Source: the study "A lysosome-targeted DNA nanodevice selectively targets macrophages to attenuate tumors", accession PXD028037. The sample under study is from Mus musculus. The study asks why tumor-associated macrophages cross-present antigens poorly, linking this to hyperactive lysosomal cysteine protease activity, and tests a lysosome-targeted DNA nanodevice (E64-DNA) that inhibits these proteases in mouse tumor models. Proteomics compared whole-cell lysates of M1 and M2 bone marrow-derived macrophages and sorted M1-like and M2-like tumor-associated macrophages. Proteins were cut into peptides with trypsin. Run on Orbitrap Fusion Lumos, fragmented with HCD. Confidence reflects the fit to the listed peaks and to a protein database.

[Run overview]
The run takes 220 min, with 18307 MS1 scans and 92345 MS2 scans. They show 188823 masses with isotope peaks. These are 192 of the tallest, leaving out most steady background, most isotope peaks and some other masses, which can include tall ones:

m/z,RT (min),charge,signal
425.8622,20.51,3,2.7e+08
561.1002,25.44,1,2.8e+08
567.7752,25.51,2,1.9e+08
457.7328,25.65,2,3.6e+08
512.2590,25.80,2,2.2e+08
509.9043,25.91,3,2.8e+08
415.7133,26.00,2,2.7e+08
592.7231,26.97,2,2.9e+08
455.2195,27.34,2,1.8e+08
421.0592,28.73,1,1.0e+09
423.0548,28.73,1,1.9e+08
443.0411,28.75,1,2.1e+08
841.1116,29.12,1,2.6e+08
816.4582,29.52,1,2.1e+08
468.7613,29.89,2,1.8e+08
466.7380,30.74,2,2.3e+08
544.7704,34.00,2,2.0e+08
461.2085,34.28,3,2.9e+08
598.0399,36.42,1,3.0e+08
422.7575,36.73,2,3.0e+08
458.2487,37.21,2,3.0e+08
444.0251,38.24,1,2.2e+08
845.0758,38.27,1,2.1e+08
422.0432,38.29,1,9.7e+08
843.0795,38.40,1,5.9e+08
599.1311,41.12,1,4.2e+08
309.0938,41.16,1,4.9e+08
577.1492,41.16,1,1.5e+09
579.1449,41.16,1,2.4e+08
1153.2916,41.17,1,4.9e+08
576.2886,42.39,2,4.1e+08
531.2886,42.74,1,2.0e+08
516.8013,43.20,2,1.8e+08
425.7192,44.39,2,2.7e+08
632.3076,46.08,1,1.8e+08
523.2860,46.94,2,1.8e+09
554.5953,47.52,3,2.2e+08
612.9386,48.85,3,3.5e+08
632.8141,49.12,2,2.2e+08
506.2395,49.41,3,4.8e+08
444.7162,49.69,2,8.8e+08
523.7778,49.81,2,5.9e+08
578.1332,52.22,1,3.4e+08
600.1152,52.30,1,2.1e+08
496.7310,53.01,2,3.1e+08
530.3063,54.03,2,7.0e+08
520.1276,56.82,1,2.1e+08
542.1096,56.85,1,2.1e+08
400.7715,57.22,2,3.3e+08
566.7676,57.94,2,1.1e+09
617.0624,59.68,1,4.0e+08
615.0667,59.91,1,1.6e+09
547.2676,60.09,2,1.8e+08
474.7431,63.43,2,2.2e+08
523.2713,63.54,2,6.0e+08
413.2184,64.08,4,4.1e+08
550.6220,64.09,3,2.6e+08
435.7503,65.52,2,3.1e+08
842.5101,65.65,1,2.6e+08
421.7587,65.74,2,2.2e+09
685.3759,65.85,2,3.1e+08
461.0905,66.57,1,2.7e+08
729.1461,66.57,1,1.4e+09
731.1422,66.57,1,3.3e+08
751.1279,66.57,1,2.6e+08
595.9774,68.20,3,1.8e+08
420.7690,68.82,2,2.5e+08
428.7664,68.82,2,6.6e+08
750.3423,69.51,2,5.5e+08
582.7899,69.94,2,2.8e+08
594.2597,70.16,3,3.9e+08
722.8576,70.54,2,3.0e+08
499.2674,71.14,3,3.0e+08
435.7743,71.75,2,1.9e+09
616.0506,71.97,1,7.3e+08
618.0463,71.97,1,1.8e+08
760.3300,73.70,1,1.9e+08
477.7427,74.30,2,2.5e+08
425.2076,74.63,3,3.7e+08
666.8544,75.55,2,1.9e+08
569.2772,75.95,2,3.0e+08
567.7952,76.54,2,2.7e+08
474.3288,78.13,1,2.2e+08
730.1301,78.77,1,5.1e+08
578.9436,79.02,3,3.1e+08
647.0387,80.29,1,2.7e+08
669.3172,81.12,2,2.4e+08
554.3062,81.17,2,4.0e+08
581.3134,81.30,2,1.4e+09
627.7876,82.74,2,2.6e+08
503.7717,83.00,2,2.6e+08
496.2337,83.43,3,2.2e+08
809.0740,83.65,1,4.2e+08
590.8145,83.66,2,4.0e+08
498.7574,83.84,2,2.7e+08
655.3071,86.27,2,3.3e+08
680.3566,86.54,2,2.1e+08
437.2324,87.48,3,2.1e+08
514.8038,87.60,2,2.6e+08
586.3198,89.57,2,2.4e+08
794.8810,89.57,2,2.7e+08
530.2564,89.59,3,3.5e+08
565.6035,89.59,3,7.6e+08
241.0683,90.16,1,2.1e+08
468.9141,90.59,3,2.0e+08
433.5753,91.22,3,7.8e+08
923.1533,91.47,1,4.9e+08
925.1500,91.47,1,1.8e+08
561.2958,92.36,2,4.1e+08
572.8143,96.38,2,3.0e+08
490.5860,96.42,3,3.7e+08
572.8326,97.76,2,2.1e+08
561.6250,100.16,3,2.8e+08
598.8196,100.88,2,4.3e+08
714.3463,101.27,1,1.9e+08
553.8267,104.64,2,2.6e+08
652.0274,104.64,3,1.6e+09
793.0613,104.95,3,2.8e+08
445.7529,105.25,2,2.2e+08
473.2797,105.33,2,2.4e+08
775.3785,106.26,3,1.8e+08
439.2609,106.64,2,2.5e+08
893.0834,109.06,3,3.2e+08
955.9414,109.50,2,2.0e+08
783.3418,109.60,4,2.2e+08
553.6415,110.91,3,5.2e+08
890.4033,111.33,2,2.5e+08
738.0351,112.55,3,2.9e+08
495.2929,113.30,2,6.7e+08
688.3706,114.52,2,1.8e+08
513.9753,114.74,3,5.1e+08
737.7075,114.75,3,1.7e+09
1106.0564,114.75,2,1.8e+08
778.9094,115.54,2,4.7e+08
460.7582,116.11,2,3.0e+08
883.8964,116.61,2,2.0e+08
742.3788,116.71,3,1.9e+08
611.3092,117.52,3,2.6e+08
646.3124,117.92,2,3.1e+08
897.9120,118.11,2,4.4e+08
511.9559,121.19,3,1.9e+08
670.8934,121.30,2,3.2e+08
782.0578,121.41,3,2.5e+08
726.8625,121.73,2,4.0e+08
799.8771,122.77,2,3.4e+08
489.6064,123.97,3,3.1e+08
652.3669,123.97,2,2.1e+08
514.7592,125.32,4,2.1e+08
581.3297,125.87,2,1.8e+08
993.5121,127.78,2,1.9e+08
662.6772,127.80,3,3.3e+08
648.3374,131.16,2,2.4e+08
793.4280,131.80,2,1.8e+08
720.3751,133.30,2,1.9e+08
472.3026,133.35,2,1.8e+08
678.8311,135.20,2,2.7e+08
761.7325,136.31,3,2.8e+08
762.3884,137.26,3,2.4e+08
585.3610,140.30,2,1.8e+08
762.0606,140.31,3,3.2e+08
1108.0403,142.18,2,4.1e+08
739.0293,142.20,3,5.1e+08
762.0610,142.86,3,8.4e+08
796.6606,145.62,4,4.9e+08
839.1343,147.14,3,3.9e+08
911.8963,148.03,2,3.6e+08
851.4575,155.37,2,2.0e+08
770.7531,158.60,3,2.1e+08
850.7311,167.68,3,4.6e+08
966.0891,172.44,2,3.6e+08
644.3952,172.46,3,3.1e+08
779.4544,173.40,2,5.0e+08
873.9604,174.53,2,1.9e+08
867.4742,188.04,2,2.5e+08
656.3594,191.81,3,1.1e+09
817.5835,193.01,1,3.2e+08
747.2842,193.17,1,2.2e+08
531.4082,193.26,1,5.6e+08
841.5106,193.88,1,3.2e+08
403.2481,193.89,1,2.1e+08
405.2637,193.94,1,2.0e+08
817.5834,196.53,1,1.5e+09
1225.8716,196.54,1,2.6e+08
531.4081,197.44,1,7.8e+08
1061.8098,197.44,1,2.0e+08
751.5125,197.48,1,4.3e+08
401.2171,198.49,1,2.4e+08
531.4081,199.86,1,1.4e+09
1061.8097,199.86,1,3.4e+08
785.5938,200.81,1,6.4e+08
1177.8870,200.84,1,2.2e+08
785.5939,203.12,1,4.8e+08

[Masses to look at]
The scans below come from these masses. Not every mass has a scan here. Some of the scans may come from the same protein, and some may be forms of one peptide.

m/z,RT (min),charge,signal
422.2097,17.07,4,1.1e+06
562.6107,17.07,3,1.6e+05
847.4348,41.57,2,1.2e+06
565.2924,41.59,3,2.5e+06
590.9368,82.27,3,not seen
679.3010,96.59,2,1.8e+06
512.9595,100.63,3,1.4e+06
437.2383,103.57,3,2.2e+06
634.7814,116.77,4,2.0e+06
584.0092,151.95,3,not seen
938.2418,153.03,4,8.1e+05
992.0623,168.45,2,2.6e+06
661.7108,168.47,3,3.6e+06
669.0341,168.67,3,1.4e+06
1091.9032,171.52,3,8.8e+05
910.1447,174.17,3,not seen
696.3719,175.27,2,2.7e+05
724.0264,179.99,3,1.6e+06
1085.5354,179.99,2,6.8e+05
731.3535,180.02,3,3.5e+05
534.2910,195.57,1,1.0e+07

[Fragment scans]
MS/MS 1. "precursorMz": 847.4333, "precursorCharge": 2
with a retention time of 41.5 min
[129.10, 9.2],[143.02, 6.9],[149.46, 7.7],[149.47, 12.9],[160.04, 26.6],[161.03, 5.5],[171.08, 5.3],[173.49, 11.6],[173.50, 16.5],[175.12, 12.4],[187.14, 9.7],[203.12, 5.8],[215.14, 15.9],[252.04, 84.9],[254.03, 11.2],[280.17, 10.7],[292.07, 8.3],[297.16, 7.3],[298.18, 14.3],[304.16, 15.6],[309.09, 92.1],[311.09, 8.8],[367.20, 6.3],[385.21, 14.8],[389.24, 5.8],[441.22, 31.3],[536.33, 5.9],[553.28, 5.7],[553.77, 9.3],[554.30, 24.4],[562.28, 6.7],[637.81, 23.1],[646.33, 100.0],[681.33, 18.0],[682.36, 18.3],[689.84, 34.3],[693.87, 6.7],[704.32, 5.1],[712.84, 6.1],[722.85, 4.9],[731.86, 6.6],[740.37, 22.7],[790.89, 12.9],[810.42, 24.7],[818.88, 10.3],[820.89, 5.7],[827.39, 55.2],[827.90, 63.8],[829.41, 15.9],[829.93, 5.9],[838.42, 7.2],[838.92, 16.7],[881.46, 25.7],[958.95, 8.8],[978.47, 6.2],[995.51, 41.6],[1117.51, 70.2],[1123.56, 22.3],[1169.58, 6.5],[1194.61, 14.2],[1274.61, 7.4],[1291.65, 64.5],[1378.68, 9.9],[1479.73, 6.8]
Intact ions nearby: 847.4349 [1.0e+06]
Fragment ions: 175.12 [y1]; 187.14 [a2]; 215.14 [b2]; 297.16 [internal PAQ]; 298.18 [b3-18]; 304.16 [y2]; 385.21 [b4-18]; 441.22 [y3]; 553.28 [y9-18^2]; 553.77 [y9-17^2]; 554.30 [y4]; 562.28 [y9^2]; 637.81 [y11-17^2]; 646.33 [y11^2]; 681.33 [y12-17^2]; 682.36 [y5]; 689.84 [y12^2]; 731.86 [y13-17^2]; 740.37 [y13^2]; 790.89 [y14^2]; 810.42 [y6]; 838.42 [precursor-18^2]; 838.92 [precursor-17^2]; 881.46 [y7]; 978.47 [y8-17]; 995.51 [y8]; 1123.56 [y9]; 1194.61 [y10]; 1274.61 [y11-17]; 1291.65 [y11]; 1378.68 [y12]; 1479.73 [y13]
Top hit: LTTSPAQNAQQLHER
Match confidence: 0.99
Next best: n/a
From: Engulfment and cell motility protein 1 (Elmo1, Q8BPU7)

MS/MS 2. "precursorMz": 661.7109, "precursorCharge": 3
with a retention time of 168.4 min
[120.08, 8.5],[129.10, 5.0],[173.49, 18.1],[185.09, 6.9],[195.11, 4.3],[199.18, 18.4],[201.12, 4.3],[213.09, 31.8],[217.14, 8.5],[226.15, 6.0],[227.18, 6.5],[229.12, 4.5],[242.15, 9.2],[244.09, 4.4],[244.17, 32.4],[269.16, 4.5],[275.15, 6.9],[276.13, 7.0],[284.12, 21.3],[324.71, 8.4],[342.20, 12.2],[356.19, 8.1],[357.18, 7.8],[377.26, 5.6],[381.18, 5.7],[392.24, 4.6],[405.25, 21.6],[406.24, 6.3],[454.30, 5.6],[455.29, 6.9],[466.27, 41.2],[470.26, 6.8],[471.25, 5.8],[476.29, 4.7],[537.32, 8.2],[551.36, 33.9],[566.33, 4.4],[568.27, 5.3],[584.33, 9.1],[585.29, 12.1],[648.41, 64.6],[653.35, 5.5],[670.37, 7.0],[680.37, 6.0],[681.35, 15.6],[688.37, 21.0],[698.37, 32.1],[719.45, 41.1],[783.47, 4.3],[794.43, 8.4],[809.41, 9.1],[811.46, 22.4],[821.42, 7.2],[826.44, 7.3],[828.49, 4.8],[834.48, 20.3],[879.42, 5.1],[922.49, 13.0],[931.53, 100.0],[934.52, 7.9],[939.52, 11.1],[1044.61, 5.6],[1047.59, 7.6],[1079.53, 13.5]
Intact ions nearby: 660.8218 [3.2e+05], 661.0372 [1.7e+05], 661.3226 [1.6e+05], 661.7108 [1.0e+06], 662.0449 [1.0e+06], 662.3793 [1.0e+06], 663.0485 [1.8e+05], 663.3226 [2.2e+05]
Fragment ions: 129.10 [y1-18]; 185.09 [internal PD-28]; 195.11 [internal PP]; 199.18 [a2]; 201.12 [internal LD-28]; 213.09 [internal PD]; 226.15 [y2-18]; 227.18 [b2]; 229.12 [internal LD]; 242.15 [internal IQ]; 244.09 [internal EN]; 244.17 [y2]; 284.12 [internal PDA]; 324.71 [y6^2]; 342.20 [b3]; 356.19 [internal NIQ]; 357.18 [internal LEN]; 381.18 [internal PDAP]; 405.25 [internal PPPI]; 454.30 [y4]; 455.29 [b4]; 466.27 [y9^2]; 470.26 [internal LENI]; 471.25 [internal LDLE]; 551.36 [y5]; 566.33 [b5-18]; 584.33 [b5]; 648.41 [y6]; 670.37 [a6]; 680.37 [b6-18]; 681.35 [b6-17]; 698.37 [b6]; 719.45 [y7]; 783.47 [a7]; 794.43 [b7-17]; 811.46 [b7]; 834.48 [y8]; 922.49 [b8-17]; 931.53 [y9]; 939.52 [b8]; 1044.61 [y10]
Top hit: LLDLENIQIPDAPPPIPK
Match confidence: 0.99
Next best: n/a
From: Engulfment and cell motility protein 1 (Elmo1, Q8BPU7)

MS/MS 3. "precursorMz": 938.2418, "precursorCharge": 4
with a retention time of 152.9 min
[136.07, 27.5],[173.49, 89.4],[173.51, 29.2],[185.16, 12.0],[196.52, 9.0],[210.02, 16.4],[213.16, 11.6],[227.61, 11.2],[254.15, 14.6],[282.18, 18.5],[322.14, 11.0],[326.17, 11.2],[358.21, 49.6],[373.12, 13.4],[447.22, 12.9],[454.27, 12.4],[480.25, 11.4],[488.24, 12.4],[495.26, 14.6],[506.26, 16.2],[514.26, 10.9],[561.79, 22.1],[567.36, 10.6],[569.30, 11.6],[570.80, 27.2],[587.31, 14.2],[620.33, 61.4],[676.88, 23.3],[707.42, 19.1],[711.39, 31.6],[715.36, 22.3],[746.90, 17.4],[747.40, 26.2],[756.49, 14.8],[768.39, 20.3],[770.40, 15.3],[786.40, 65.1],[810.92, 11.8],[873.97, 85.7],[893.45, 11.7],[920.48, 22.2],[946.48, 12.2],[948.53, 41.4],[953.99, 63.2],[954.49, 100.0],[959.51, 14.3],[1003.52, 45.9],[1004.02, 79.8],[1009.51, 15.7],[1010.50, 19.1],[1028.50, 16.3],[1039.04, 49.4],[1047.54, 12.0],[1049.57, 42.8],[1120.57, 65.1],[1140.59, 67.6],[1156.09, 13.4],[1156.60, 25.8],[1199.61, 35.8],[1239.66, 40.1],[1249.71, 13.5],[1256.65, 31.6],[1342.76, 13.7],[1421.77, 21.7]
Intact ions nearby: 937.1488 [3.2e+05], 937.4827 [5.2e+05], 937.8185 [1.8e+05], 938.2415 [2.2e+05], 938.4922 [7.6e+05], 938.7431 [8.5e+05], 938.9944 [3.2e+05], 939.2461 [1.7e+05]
Fragment ions: 136.07 [Y immonium]; 185.16 [internal LV-28]; 213.16 [internal LV]; 322.14 [internal SAY]; 326.17 [internal PDI]; 358.21 [y4]; 373.12 [internal C(cam)PD]; 454.27 [internal PDLK]; 488.24 [b5]; 495.26 [y5]; 569.30 [b6-18]; 587.31 [b6]; 711.39 [y14^2]; 715.36 [b7]; 768.39 [b8-18]; 786.40 [b8]; 873.97 [y17^2]; 948.53 [y9]; 953.99 [y18^2]; 954.49 [y18^2+i]; 1003.52 [y19^2]; 1004.02 [y19^2+i]; 1009.51 [b11-18]; 1010.50 [b11-18+i]; 1039.04 [y20^2]; 1049.57 [y10]; 1120.57 [y21^2]; 1140.59 [b12]; 1156.09 [y22^2]; 1156.60 [y22^2+i]; 1199.61 [y23^2]; 1239.66 [b13]; 1249.71 [y12]; 1421.77 [y14]
Top hit: VGTETVQAPGSLVISAYAVC(cam)PDITATVTPDLKHPGGK
Match confidence: 0.99
Next best: n/a
From: Phosphoribosylformylglycinamidine synthase (Pfas, Q5SUR0)

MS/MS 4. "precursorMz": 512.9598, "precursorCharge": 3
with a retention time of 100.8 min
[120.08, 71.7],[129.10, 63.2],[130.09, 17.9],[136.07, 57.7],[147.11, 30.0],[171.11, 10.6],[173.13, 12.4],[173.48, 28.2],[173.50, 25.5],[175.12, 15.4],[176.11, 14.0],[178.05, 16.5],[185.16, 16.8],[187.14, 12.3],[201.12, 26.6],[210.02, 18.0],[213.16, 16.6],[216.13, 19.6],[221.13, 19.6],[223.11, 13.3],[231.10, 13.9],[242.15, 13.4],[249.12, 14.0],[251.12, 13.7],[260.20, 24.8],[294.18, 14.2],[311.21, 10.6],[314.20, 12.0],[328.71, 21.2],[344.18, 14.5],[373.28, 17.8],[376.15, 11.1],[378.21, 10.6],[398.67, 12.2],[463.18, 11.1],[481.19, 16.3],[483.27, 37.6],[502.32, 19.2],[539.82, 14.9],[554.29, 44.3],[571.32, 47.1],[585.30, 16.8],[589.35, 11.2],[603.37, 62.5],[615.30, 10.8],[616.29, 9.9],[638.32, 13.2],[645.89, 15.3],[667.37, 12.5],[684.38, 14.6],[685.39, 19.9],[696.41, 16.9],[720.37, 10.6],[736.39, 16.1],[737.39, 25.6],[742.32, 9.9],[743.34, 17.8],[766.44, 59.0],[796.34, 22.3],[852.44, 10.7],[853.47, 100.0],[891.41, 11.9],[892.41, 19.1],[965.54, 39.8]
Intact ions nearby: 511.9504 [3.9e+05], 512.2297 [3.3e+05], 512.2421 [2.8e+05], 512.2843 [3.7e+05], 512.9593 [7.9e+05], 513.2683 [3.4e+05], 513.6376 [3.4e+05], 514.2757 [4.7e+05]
Fragment ions: 129.10 [y1-18]; 130.09 [y1-17]; 136.07 [Y immonium]; 147.11 [y1]; 187.14 [y3^2]; 216.13 [b2]; 260.20 [y2]; 311.21 [b3-18]; 344.18 [internal TEI]; 373.28 [y3]; 481.19 [internal SYTE]; 502.32 [y4]; 554.29 [b5-17]; 571.32 [b5]; 603.37 [y5]; 667.37 [b6-17]; 766.44 [y6]; 853.47 [y7]
Top hit: SKLQNLSYTEILK
Match confidence: 0.99
Next best: n/a
From: Engulfment and cell motility protein 1 (Elmo1, Q8BPU7)

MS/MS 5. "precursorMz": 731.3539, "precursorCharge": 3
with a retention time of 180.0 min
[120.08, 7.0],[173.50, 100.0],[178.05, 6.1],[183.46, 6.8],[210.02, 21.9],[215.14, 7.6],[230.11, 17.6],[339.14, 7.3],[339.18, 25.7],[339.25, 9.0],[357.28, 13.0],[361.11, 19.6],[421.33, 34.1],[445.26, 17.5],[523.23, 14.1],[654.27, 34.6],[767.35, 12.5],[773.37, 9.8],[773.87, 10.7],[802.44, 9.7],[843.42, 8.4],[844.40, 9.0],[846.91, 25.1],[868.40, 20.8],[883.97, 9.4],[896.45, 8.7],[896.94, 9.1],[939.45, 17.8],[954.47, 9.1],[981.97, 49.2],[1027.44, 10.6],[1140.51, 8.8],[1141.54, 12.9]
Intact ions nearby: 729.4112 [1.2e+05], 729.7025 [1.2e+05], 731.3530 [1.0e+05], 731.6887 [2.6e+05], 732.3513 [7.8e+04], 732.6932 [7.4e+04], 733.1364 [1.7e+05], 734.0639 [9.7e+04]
Fragment ions: 120.08 [F immonium]; 215.14 [internal TL]; 230.11 [b2]; 523.23 [y4]; 654.27 [y5]; 767.35 [y6]; 773.37 [y14^2]; 773.87 [y14^2+i]; 846.91 [y15^2]; 868.40 [y7]; 896.45 [y16^2]; 939.45 [y8]; 981.97 [y18^2]; 1027.44 [b10]; 1140.51 [b11]
Top hit: TQGNVFATDAILATLMSC(cam)TR with a sodium ion in place of a proton (+21.982 Da); the site is not settled
Match confidence: 0.90
Next best: n/a
From: Eukaryotic translation initiation factor 3 subunit D (Eif3d, O70194)

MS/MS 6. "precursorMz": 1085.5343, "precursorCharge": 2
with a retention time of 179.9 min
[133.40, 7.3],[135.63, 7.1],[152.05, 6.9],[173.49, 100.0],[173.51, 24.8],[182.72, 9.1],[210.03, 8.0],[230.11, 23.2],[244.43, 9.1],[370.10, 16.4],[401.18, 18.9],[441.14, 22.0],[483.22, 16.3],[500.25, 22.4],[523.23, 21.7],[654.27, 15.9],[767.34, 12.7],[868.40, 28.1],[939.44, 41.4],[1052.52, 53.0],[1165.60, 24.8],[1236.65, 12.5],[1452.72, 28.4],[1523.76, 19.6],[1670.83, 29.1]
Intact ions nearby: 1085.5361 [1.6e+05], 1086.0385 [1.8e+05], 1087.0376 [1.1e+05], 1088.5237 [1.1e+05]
Relative to scan 5, this peptide measures about 21.99 Da lighter. The peaks in common include that scan's b2, y4, y5, y6, y7 and y8.
Fragment ions: 230.11 [b2]; 401.18 [b4]; 483.22 [b5-17]; 500.25 [b5]; 523.23 [y4]; 654.27 [y5]; 767.34 [y6]; 868.40 [y7]; 939.44 [y8]; 1052.52 [y9]; 1165.60 [y10]; 1236.65 [y11]; 1452.72 [y13]; 1523.76 [y14]; 1670.83 [y15]
Top hit: TQGNVFATDAILATLMSC(cam)TR
Match confidence: 0.99
Next best: n/a
From: Eukaryotic translation initiation factor 3 subunit D (Eif3d, O70194)

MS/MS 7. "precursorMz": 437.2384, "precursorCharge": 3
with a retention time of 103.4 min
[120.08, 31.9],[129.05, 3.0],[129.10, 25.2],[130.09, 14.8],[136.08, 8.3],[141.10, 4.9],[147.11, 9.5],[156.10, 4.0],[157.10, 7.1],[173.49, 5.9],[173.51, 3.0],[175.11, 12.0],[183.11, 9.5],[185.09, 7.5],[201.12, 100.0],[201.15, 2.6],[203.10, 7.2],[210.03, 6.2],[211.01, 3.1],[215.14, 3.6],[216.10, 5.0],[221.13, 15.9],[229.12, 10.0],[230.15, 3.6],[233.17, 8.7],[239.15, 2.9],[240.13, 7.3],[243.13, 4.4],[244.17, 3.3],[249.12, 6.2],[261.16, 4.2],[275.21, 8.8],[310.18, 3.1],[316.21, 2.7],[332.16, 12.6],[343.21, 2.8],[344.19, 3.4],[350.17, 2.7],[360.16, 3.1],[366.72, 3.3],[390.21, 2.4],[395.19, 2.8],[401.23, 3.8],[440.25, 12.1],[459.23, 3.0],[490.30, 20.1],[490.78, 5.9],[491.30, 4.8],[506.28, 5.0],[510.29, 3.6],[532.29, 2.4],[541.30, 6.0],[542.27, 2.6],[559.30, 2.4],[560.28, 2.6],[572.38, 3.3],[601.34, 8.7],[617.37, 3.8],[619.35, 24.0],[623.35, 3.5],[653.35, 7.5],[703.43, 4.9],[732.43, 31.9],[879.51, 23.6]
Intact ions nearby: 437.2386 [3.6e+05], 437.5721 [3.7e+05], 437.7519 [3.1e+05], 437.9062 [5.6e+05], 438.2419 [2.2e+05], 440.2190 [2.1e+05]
Fragment ions: 120.08 [F immonium]; 129.10 [y1-18]; 130.09 [y1-17]; 147.11 [y1]; 175.11 [internal TT-28]; 185.09 [internal TT-18]; 201.12 [a2]; 203.10 [internal TT]; 215.14 [internal LT]; 216.10 [internal SQ]; 221.13 [internal TF-28]; 229.12 [b2]; 233.17 [internal FL-28]; 243.13 [internal LE]; 249.12 [internal TF]; 261.16 [internal FL]; 275.21 [y2]; 310.18 [y5^2]; 332.16 [internal TTF-18]; 344.19 [internal SQK]; 350.17 [internal TTF]; 366.72 [y6^2]; 390.21 [internal FLE]; 440.25 [y7^2]; 490.30 [y4]; 490.78 [y8^2]; 532.29 [y9-18^2]; 541.30 [y9^2]; 560.28 [b5-18]; 601.34 [y5-18]; 619.35 [y5]; 732.43 [y6]; 879.51 [y7]
Top hit: DLTTFLESQKK
Match confidence: 0.99
Next best: n/a
From: Serine/threonine-protein kinase TAO3 (Taok3, Q8BYC6)

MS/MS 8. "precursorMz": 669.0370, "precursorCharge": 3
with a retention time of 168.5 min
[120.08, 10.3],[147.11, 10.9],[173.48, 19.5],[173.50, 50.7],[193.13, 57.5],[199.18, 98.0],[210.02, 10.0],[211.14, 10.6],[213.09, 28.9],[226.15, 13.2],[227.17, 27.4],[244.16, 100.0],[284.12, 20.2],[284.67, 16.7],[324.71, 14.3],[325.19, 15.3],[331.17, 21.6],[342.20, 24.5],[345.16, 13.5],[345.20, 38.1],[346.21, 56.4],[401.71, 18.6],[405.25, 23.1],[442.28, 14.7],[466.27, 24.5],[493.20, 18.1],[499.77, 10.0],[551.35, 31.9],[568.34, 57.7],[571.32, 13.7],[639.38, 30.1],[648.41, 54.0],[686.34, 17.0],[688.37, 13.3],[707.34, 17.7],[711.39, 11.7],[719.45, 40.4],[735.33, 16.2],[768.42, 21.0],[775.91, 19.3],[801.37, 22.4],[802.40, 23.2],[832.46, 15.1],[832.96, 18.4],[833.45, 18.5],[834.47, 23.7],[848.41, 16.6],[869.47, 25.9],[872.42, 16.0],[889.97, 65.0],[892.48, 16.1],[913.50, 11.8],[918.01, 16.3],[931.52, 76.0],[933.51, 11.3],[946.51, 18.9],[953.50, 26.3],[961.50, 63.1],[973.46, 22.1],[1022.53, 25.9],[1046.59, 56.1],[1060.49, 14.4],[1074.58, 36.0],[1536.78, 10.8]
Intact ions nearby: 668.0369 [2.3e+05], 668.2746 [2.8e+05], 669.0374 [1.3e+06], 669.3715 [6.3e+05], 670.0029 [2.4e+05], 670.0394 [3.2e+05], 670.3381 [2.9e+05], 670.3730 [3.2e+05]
Against scan 2, this peptide measures about 21.98 Da heavier. Recurring here: scan 2's y2, y5, y6, y6^2, y7, y8, y9 and y9^2. Shifted by that mass: scan 2's b7 to 833.45, b8 to 961.50.
Fragment ions: 147.11 [y1]; 199.18 [a2]; 211.14 [internal IP]; 213.09 [internal PD]; 226.15 [y2-18]; 227.17 [b2]; 244.16 [y2]; 284.12 [internal PDA]; 324.71 [y6^2]; 342.20 [b3]; 405.25 [internal PPPI]; 466.27 [y9^2]; 551.35 [y5]; 648.41 [y6]; 719.45 [y7]; 775.91 [y14^2]; 832.46 [y15^2]; 832.96 [y15^2+i]; 833.45 [b7]; 834.47 [y8]; 889.97 [y16^2]; 913.50 [y9-18]; 931.52 [y9]; 946.51 [y17^2]; 961.50 [b8]; 1046.59 [a9]; 1074.58 [b9]
Top hit: LLDLENIQIPDAPPPIPK with a sodium ion in place of a proton (+21.982 Da); the site is not settled
Match confidence: 0.90
Next best: n/a
From: Engulfment and cell motility protein 1 (Elmo1, Q8BPU7)

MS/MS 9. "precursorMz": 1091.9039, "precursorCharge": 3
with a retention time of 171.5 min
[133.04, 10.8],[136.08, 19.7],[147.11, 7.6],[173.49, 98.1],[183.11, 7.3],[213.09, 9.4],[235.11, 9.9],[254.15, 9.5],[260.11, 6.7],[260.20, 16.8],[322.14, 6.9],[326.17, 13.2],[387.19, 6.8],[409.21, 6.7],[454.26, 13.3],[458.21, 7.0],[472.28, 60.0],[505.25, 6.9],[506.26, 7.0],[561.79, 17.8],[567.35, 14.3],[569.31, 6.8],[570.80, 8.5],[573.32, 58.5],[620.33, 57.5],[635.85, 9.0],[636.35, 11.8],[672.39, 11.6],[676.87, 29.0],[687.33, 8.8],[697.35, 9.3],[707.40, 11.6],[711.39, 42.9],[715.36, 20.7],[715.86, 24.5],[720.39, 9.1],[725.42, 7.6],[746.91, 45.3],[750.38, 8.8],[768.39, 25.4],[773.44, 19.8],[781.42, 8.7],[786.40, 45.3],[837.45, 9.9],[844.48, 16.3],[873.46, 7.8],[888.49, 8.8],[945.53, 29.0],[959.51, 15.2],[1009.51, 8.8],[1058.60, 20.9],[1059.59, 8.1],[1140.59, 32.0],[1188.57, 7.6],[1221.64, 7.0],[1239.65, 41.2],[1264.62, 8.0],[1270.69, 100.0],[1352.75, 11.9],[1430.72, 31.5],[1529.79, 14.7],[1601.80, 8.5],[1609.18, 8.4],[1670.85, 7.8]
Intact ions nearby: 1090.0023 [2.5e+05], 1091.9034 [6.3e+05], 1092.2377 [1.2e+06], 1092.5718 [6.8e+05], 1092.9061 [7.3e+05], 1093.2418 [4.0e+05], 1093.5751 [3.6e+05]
Against scan 3, this peptide measures about 476.25 Da lighter. Recurring here: that scan's b7, b8, b12 and b13. Moved by the same mass, divided by the ion's charge: scan 3's y9 to 472.28 (y4 here), y10 to 573.32 (y5 here), y12 to 773.44 (y7 here), y14 to 945.53 (y9 here), y17^2 to 635.85 (y12^2 here).
Fragment ions: 133.04 [C(cam) immonium]; 136.08 [Y immonium]; 147.11 [y1]; 213.09 [internal PD]; 235.11 [internal AY]; 260.11 [internal VC(cam)]; 260.20 [y2]; 322.14 [internal SAY]; 326.17 [internal PDI]; 387.19 [b4]; 454.26 [y4-18]; 472.28 [y4]; 567.35 [internal PGSLVI]; 573.32 [y5]; 635.85 [y12^2]; 672.39 [y6]; 697.35 [b7-18]; 715.36 [b7]; 715.86 [y13^2]; 768.39 [b8-18]; 773.44 [y7]; 786.40 [b8]; 844.48 [y8]; 945.53 [y9]; 1058.60 [y10]; 1140.59 [b12]; 1221.64 [b13-18]; 1239.65 [b13]; 1270.69 [y12]; 1352.75 [b14]; 1430.72 [y13]; 1529.79 [y14]
Top hit: VGTETVQAPGSLVISAYAVC(cam)PDITATVTPDLK
Match confidence: 0.99
Next best: n/a
From: Phosphoribosylformylglycinamidine synthase (Pfas, Q5SUR0)

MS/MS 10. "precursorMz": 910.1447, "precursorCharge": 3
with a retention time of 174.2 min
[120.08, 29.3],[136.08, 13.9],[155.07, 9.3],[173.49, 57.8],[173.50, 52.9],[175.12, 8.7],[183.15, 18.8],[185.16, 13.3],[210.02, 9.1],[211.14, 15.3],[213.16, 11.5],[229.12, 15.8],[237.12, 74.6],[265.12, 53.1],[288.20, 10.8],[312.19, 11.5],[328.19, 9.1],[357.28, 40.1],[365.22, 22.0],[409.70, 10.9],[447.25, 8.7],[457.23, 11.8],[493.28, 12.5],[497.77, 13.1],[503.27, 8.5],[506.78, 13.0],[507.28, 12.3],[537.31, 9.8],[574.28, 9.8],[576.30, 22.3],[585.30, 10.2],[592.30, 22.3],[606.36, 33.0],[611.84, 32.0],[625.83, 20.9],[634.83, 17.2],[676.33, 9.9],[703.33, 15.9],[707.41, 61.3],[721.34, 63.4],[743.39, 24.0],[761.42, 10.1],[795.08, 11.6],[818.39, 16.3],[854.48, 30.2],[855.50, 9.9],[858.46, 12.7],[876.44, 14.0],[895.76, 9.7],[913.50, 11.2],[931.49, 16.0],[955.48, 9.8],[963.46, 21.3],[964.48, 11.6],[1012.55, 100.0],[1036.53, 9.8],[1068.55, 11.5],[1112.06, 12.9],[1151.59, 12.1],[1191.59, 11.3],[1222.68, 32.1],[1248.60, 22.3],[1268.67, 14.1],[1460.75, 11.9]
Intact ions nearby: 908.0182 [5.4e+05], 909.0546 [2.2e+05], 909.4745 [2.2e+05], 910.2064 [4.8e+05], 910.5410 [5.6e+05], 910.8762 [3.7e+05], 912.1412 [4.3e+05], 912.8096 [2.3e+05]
Fragment ions: 175.12 [y1]; 288.20 [y2]; 576.30 [b10-18^2]; 585.30 [b10^2]; 625.83 [b11-18^2]; 634.83 [b11^2]; 743.39 [b6]; 761.42 [y7]; 876.44 [y8]; 955.48 [b8]; 963.46 [y9]; 1068.55 [b9]; 1151.59 [b10-18]; 1191.59 [y11]; 1248.60 [y12]; 1268.67 [b11]; 1460.75 [y14]
Top hit: MVNRLEPDITVIVGDLSDSEASVLR
Match confidence: 0.99
Next best: n/a
From: Transmembrane protein with metallophosphoesterase domain (Tmppe, D3Z286)

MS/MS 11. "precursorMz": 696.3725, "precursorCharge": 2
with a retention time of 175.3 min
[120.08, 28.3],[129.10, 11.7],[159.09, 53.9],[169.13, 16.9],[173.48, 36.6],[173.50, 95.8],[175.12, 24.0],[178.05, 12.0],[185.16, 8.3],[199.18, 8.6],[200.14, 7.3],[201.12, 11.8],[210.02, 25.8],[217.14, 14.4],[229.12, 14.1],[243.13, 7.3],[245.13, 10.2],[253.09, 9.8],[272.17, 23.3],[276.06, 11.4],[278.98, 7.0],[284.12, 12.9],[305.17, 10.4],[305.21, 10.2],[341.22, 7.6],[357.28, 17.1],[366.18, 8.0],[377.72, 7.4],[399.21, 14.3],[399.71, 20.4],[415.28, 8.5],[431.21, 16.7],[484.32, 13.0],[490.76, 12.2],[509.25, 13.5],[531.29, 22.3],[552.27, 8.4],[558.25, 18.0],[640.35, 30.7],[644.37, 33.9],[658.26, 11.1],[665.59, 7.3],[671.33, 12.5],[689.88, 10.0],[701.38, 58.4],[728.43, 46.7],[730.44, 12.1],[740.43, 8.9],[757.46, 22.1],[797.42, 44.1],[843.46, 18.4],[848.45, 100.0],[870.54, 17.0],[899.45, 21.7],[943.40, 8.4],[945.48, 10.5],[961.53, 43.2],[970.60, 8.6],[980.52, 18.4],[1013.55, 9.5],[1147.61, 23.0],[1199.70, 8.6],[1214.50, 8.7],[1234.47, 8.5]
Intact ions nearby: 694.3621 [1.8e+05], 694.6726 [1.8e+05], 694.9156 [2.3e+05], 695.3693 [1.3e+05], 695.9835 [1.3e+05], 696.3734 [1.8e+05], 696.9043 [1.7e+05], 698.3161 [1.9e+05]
Fragment ions: 120.08 [F immonium]; 159.09 [W immonium]; 175.12 [y1]; 217.14 [a2]; 245.13 [b2]; 431.21 [b3]; 484.32 [y4]; 701.38 [y6]; 848.45 [y7]; 961.53 [y8]; 1147.61 [y9]
Top hit: LMWLFGC(cam)PLVR
Match confidence: 0.99
Next best: n/a
From: Phosphoribosylformylglycinamidine synthase (Pfas, Q5SUR0)

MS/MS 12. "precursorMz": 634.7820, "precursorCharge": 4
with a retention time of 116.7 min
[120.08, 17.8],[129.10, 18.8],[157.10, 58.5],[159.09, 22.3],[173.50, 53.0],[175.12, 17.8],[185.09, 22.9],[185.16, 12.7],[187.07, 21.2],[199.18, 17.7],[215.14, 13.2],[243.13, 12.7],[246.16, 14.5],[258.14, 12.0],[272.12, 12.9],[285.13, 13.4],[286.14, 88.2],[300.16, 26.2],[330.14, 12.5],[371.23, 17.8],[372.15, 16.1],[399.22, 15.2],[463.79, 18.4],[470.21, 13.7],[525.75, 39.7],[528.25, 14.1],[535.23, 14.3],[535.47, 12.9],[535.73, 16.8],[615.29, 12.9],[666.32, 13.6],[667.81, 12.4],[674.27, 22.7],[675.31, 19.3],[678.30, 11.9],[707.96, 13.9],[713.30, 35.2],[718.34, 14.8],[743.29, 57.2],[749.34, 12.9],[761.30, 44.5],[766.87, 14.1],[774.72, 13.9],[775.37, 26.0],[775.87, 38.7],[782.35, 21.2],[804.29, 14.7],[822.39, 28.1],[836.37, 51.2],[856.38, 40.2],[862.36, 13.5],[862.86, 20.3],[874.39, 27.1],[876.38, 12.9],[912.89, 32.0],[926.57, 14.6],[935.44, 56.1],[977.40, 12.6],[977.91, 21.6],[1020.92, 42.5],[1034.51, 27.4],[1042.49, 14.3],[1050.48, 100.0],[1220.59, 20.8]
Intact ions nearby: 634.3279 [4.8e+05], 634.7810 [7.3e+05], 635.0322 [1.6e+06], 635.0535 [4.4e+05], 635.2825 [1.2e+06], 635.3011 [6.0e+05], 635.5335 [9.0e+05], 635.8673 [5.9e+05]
Fragment ions: 120.08 [F immonium]; 129.10 [a2]; 157.10 [b2]; 175.12 [y1]; 258.14 [a3]; 286.14 [b3]; 300.16 [internal GEL]; 371.23 [a4]; 399.22 [b4]; 525.75 [y8^2]; 528.25 [y4]; 667.81 [y10^2]; 675.31 [y5]; 713.30 [y17^3]; 782.35 [y12^2]; 822.39 [y6]; 862.36 [y13^2]; 862.86 [y13^2+i]; 912.89 [y14^2]; 977.40 [y15^2]; 977.91 [y15^2+i]; 1020.92 [y16^2]; 1050.48 [y8]
Top hit: VGELPSETC(cam)NDFHPMFFTHDR
Match confidence: 0.99
Next best: n/a
From: Engulfment and cell motility protein 1 (Elmo1, Q8BPU7)

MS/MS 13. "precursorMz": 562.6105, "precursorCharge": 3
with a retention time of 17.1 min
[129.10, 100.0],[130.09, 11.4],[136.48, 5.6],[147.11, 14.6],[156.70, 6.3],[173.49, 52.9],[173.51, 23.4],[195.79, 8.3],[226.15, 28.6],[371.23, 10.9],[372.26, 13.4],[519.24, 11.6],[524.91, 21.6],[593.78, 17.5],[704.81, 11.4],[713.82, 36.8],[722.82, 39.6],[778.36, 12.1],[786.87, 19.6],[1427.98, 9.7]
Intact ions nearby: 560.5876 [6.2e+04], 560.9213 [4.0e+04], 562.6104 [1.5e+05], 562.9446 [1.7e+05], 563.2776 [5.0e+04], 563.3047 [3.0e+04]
Fragment ions: 129.10 [y1-18]; 130.09 [y1-17]; 147.11 [y1]; 371.23 [b3]; 372.26 [y3]; 524.91 [y13^3]; 593.78 [y10^2]; 713.82 [y12-18^2]; 722.82 [y12^2]; 778.36 [y13-17^2]; 786.87 [y13^2]
Top hit: IKEEMNEDHSTPKK
Match confidence: 0.90
Next best: n/a
From: Serine/threonine-protein kinase TAO3 (Taok3, Q8BYC6)

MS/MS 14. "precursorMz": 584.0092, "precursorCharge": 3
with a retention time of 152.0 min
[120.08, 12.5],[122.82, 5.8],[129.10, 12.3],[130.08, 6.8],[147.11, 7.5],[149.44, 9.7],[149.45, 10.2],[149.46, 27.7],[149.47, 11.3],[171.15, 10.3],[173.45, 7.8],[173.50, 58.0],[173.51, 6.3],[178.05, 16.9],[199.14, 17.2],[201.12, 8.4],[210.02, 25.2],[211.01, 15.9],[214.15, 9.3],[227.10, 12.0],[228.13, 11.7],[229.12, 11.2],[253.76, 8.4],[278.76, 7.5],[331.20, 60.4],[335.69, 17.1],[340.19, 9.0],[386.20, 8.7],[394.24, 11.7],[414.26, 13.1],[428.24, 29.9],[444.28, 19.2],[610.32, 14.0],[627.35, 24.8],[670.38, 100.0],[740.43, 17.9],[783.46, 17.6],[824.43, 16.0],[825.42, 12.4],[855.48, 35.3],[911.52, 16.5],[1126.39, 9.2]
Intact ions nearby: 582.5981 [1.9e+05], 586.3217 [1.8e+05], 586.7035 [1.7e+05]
Fragment ions: 129.10 [y1-18]; 130.08 [y1-17]; 147.11 [y1]; 214.15 [a2]; 227.10 [internal PE]; 228.13 [internal VQ]; 331.20 [y3]; 335.69 [y6^2]; 340.19 [internal LPE]; 386.20 [internal SNAL]; 444.28 [y4]; 610.32 [b6-17]; 627.35 [b6]; 670.38 [y6]; 740.43 [b7]; 783.46 [y7]; 911.52 [y8]
Top hit: LQSNALLVQLPELPSK
Match confidence: 0.98
Next best: n/a
From: Sorting nexin-10 (Snx10, Q9CWT3)

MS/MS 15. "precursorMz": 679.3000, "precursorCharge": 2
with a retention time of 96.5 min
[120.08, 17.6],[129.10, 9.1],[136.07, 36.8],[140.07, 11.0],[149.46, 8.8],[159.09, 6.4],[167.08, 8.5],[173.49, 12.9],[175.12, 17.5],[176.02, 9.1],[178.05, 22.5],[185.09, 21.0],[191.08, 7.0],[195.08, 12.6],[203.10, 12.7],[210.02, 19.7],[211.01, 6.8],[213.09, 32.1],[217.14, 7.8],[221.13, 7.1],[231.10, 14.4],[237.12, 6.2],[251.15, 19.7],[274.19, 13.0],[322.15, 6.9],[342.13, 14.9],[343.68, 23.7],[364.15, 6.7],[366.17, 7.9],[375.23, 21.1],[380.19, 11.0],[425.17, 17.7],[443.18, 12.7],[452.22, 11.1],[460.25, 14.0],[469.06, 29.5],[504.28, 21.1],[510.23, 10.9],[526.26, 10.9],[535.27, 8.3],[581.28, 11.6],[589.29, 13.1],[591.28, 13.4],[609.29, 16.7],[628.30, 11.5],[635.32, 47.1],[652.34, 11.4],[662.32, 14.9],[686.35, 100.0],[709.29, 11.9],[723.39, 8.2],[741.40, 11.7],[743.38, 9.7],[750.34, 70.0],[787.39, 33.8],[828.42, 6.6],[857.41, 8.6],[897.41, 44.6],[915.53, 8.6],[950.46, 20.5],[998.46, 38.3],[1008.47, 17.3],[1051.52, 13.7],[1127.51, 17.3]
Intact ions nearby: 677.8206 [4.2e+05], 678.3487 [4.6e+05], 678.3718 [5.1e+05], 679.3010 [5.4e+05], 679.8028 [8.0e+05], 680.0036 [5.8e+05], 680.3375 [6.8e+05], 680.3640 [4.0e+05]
Fragment ions: 120.08 [F immonium]; 175.12 [y1]; 203.10 [a2]; 213.09 [b2-18]; 231.10 [b2]; 342.13 [b3-18]; 364.15 [internal TFD]; 375.23 [y3]; 443.18 [b4-18]; 504.28 [y4]; 635.32 [y5]; 750.34 [y6]; 897.41 [y7]; 998.46 [y8]; 1127.51 [y9]
Top hit: ETETFDMESLR
Match confidence: 0.99
Next best: n/a
From: Serine/threonine-protein kinase TAO3 (Taok3, Q8BYC6)
Further peaks fit a co-eluting peptide: LHEFTISGTTYTPEGEVR, charge 3, m/z 679.67; its peaks: 251.15 [b2]; 274.19 [y2]; 380.19 [b3]; 460.25 [y4]; 589.29 [y5]; 628.30 [b5]; 686.35 [y6]; 741.40 [b6]; 787.39 [y7]; 828.42 [b7]; 950.46 [y8]

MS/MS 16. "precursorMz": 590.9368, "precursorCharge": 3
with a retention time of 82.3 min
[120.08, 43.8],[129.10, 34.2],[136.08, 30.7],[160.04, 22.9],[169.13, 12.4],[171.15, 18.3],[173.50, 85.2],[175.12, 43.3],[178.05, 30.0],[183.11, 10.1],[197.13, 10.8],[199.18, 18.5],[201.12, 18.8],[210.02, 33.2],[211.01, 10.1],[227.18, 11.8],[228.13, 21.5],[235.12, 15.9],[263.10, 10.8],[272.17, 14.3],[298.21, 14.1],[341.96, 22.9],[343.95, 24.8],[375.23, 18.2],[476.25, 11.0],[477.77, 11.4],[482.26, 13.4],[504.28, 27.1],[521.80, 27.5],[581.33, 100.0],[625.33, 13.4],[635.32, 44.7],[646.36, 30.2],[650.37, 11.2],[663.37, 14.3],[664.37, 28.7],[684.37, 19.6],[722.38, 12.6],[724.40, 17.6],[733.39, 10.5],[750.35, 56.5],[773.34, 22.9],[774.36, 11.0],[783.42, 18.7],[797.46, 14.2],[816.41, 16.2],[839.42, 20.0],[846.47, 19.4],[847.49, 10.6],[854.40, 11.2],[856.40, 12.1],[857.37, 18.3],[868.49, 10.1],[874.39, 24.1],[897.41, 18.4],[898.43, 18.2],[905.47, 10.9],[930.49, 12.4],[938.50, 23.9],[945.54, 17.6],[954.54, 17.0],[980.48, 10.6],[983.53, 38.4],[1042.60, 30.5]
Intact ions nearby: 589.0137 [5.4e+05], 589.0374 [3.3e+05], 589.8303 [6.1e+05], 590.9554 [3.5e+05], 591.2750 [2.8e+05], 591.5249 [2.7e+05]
Relative to scan 15, this peptide measures about 413.20 Da heavier. Shared peaks include that scan's y1, y3, y4, y5, y6 and y7.
Fragment ions: 120.08 [F immonium]; 175.12 [y1]; 375.23 [y3]; 504.28 [y4]; 635.32 [y5]; 750.35 [y6]; 773.34 [b6]; 857.37 [b7-17]; 874.39 [b7]; 897.41 [y7]
Top hit: QERETETFDMESLR
Match confidence: 0.99
Next best: n/a
From: Serine/threonine-protein kinase TAO3 (Taok3, Q8BYC6)

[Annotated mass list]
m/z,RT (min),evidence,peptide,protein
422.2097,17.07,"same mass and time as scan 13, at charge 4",IKEEMNEDHSTPKK,Taok3
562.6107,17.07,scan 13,IKEEMNEDHSTPKK,Taok3
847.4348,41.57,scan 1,LTTSPAQNAQQLHER,Elmo1
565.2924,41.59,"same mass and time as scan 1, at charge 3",LTTSPAQNAQQLHER,Elmo1
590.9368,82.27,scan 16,QERETETFDMESLR,Taok3
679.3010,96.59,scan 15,ETETFDMESLR,Taok3
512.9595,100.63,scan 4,SKLQNLSYTEILK,Elmo1
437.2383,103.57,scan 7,DLTTFLESQKK,Taok3
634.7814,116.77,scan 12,VGELPSETC(cam)NDFHPMFFTHDR,Elmo1
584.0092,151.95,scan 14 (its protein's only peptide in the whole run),LQSNALLVQLPELPSK,Snx10 (rests on one peptide)
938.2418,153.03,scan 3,VGTETVQAPGSLVISAYAVC(cam)PDITATVTPDLKHPGGK,Pfas
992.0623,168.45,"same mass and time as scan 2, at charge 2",LLDLENIQIPDAPPPIPK,Elmo1
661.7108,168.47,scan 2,LLDLENIQIPDAPPPIPK,Elmo1
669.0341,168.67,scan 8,"LLDLENIQIPDAPPPIPK plus a sodium ion in place of a proton (+21.982 Da), site not determined",Elmo1
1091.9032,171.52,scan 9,VGTETVQAPGSLVISAYAVC(cam)PDITATVTPDLK,Pfas
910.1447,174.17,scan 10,MVNRLEPDITVIVGDLSDSEASVLR,Tmppe
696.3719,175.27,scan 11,LMWLFGC(cam)PLVR,Pfas
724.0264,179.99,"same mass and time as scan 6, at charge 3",TQGNVFATDAILATLMSC(cam)TR,Eif3d
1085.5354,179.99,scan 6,TQGNVFATDAILATLMSC(cam)TR,Eif3d
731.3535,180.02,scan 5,TQGNVFATDAILATLMSC(cam)TR with a sodium ion in place of a proton (+21.982 Da); the site is not settled,Eif3d
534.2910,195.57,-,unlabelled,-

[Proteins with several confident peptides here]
- Scans 1, 2, 4, 8 and 12: 4 peptides of Engulfment and cell motility protein 1 (Elmo1, Q8BPU7). These scans cover residues 77-91, 430-450, 504-516 and 698-715 of its 727 residues.
- Scans 3, 9 and 11: 3 peptides of Phosphoribosylformylglycinamidine synthase (Pfas, Q5SUR0). These scans cover residues 60-70 and 811-847 of its 1337 residues.
- Scans 7, 13, 15 and 16: 4 peptides of Serine/threonine-protein kinase TAO3 (Taok3, Q8BYC6). These scans cover residues 544-554, 563-576 and 868-881 of its 898 residues.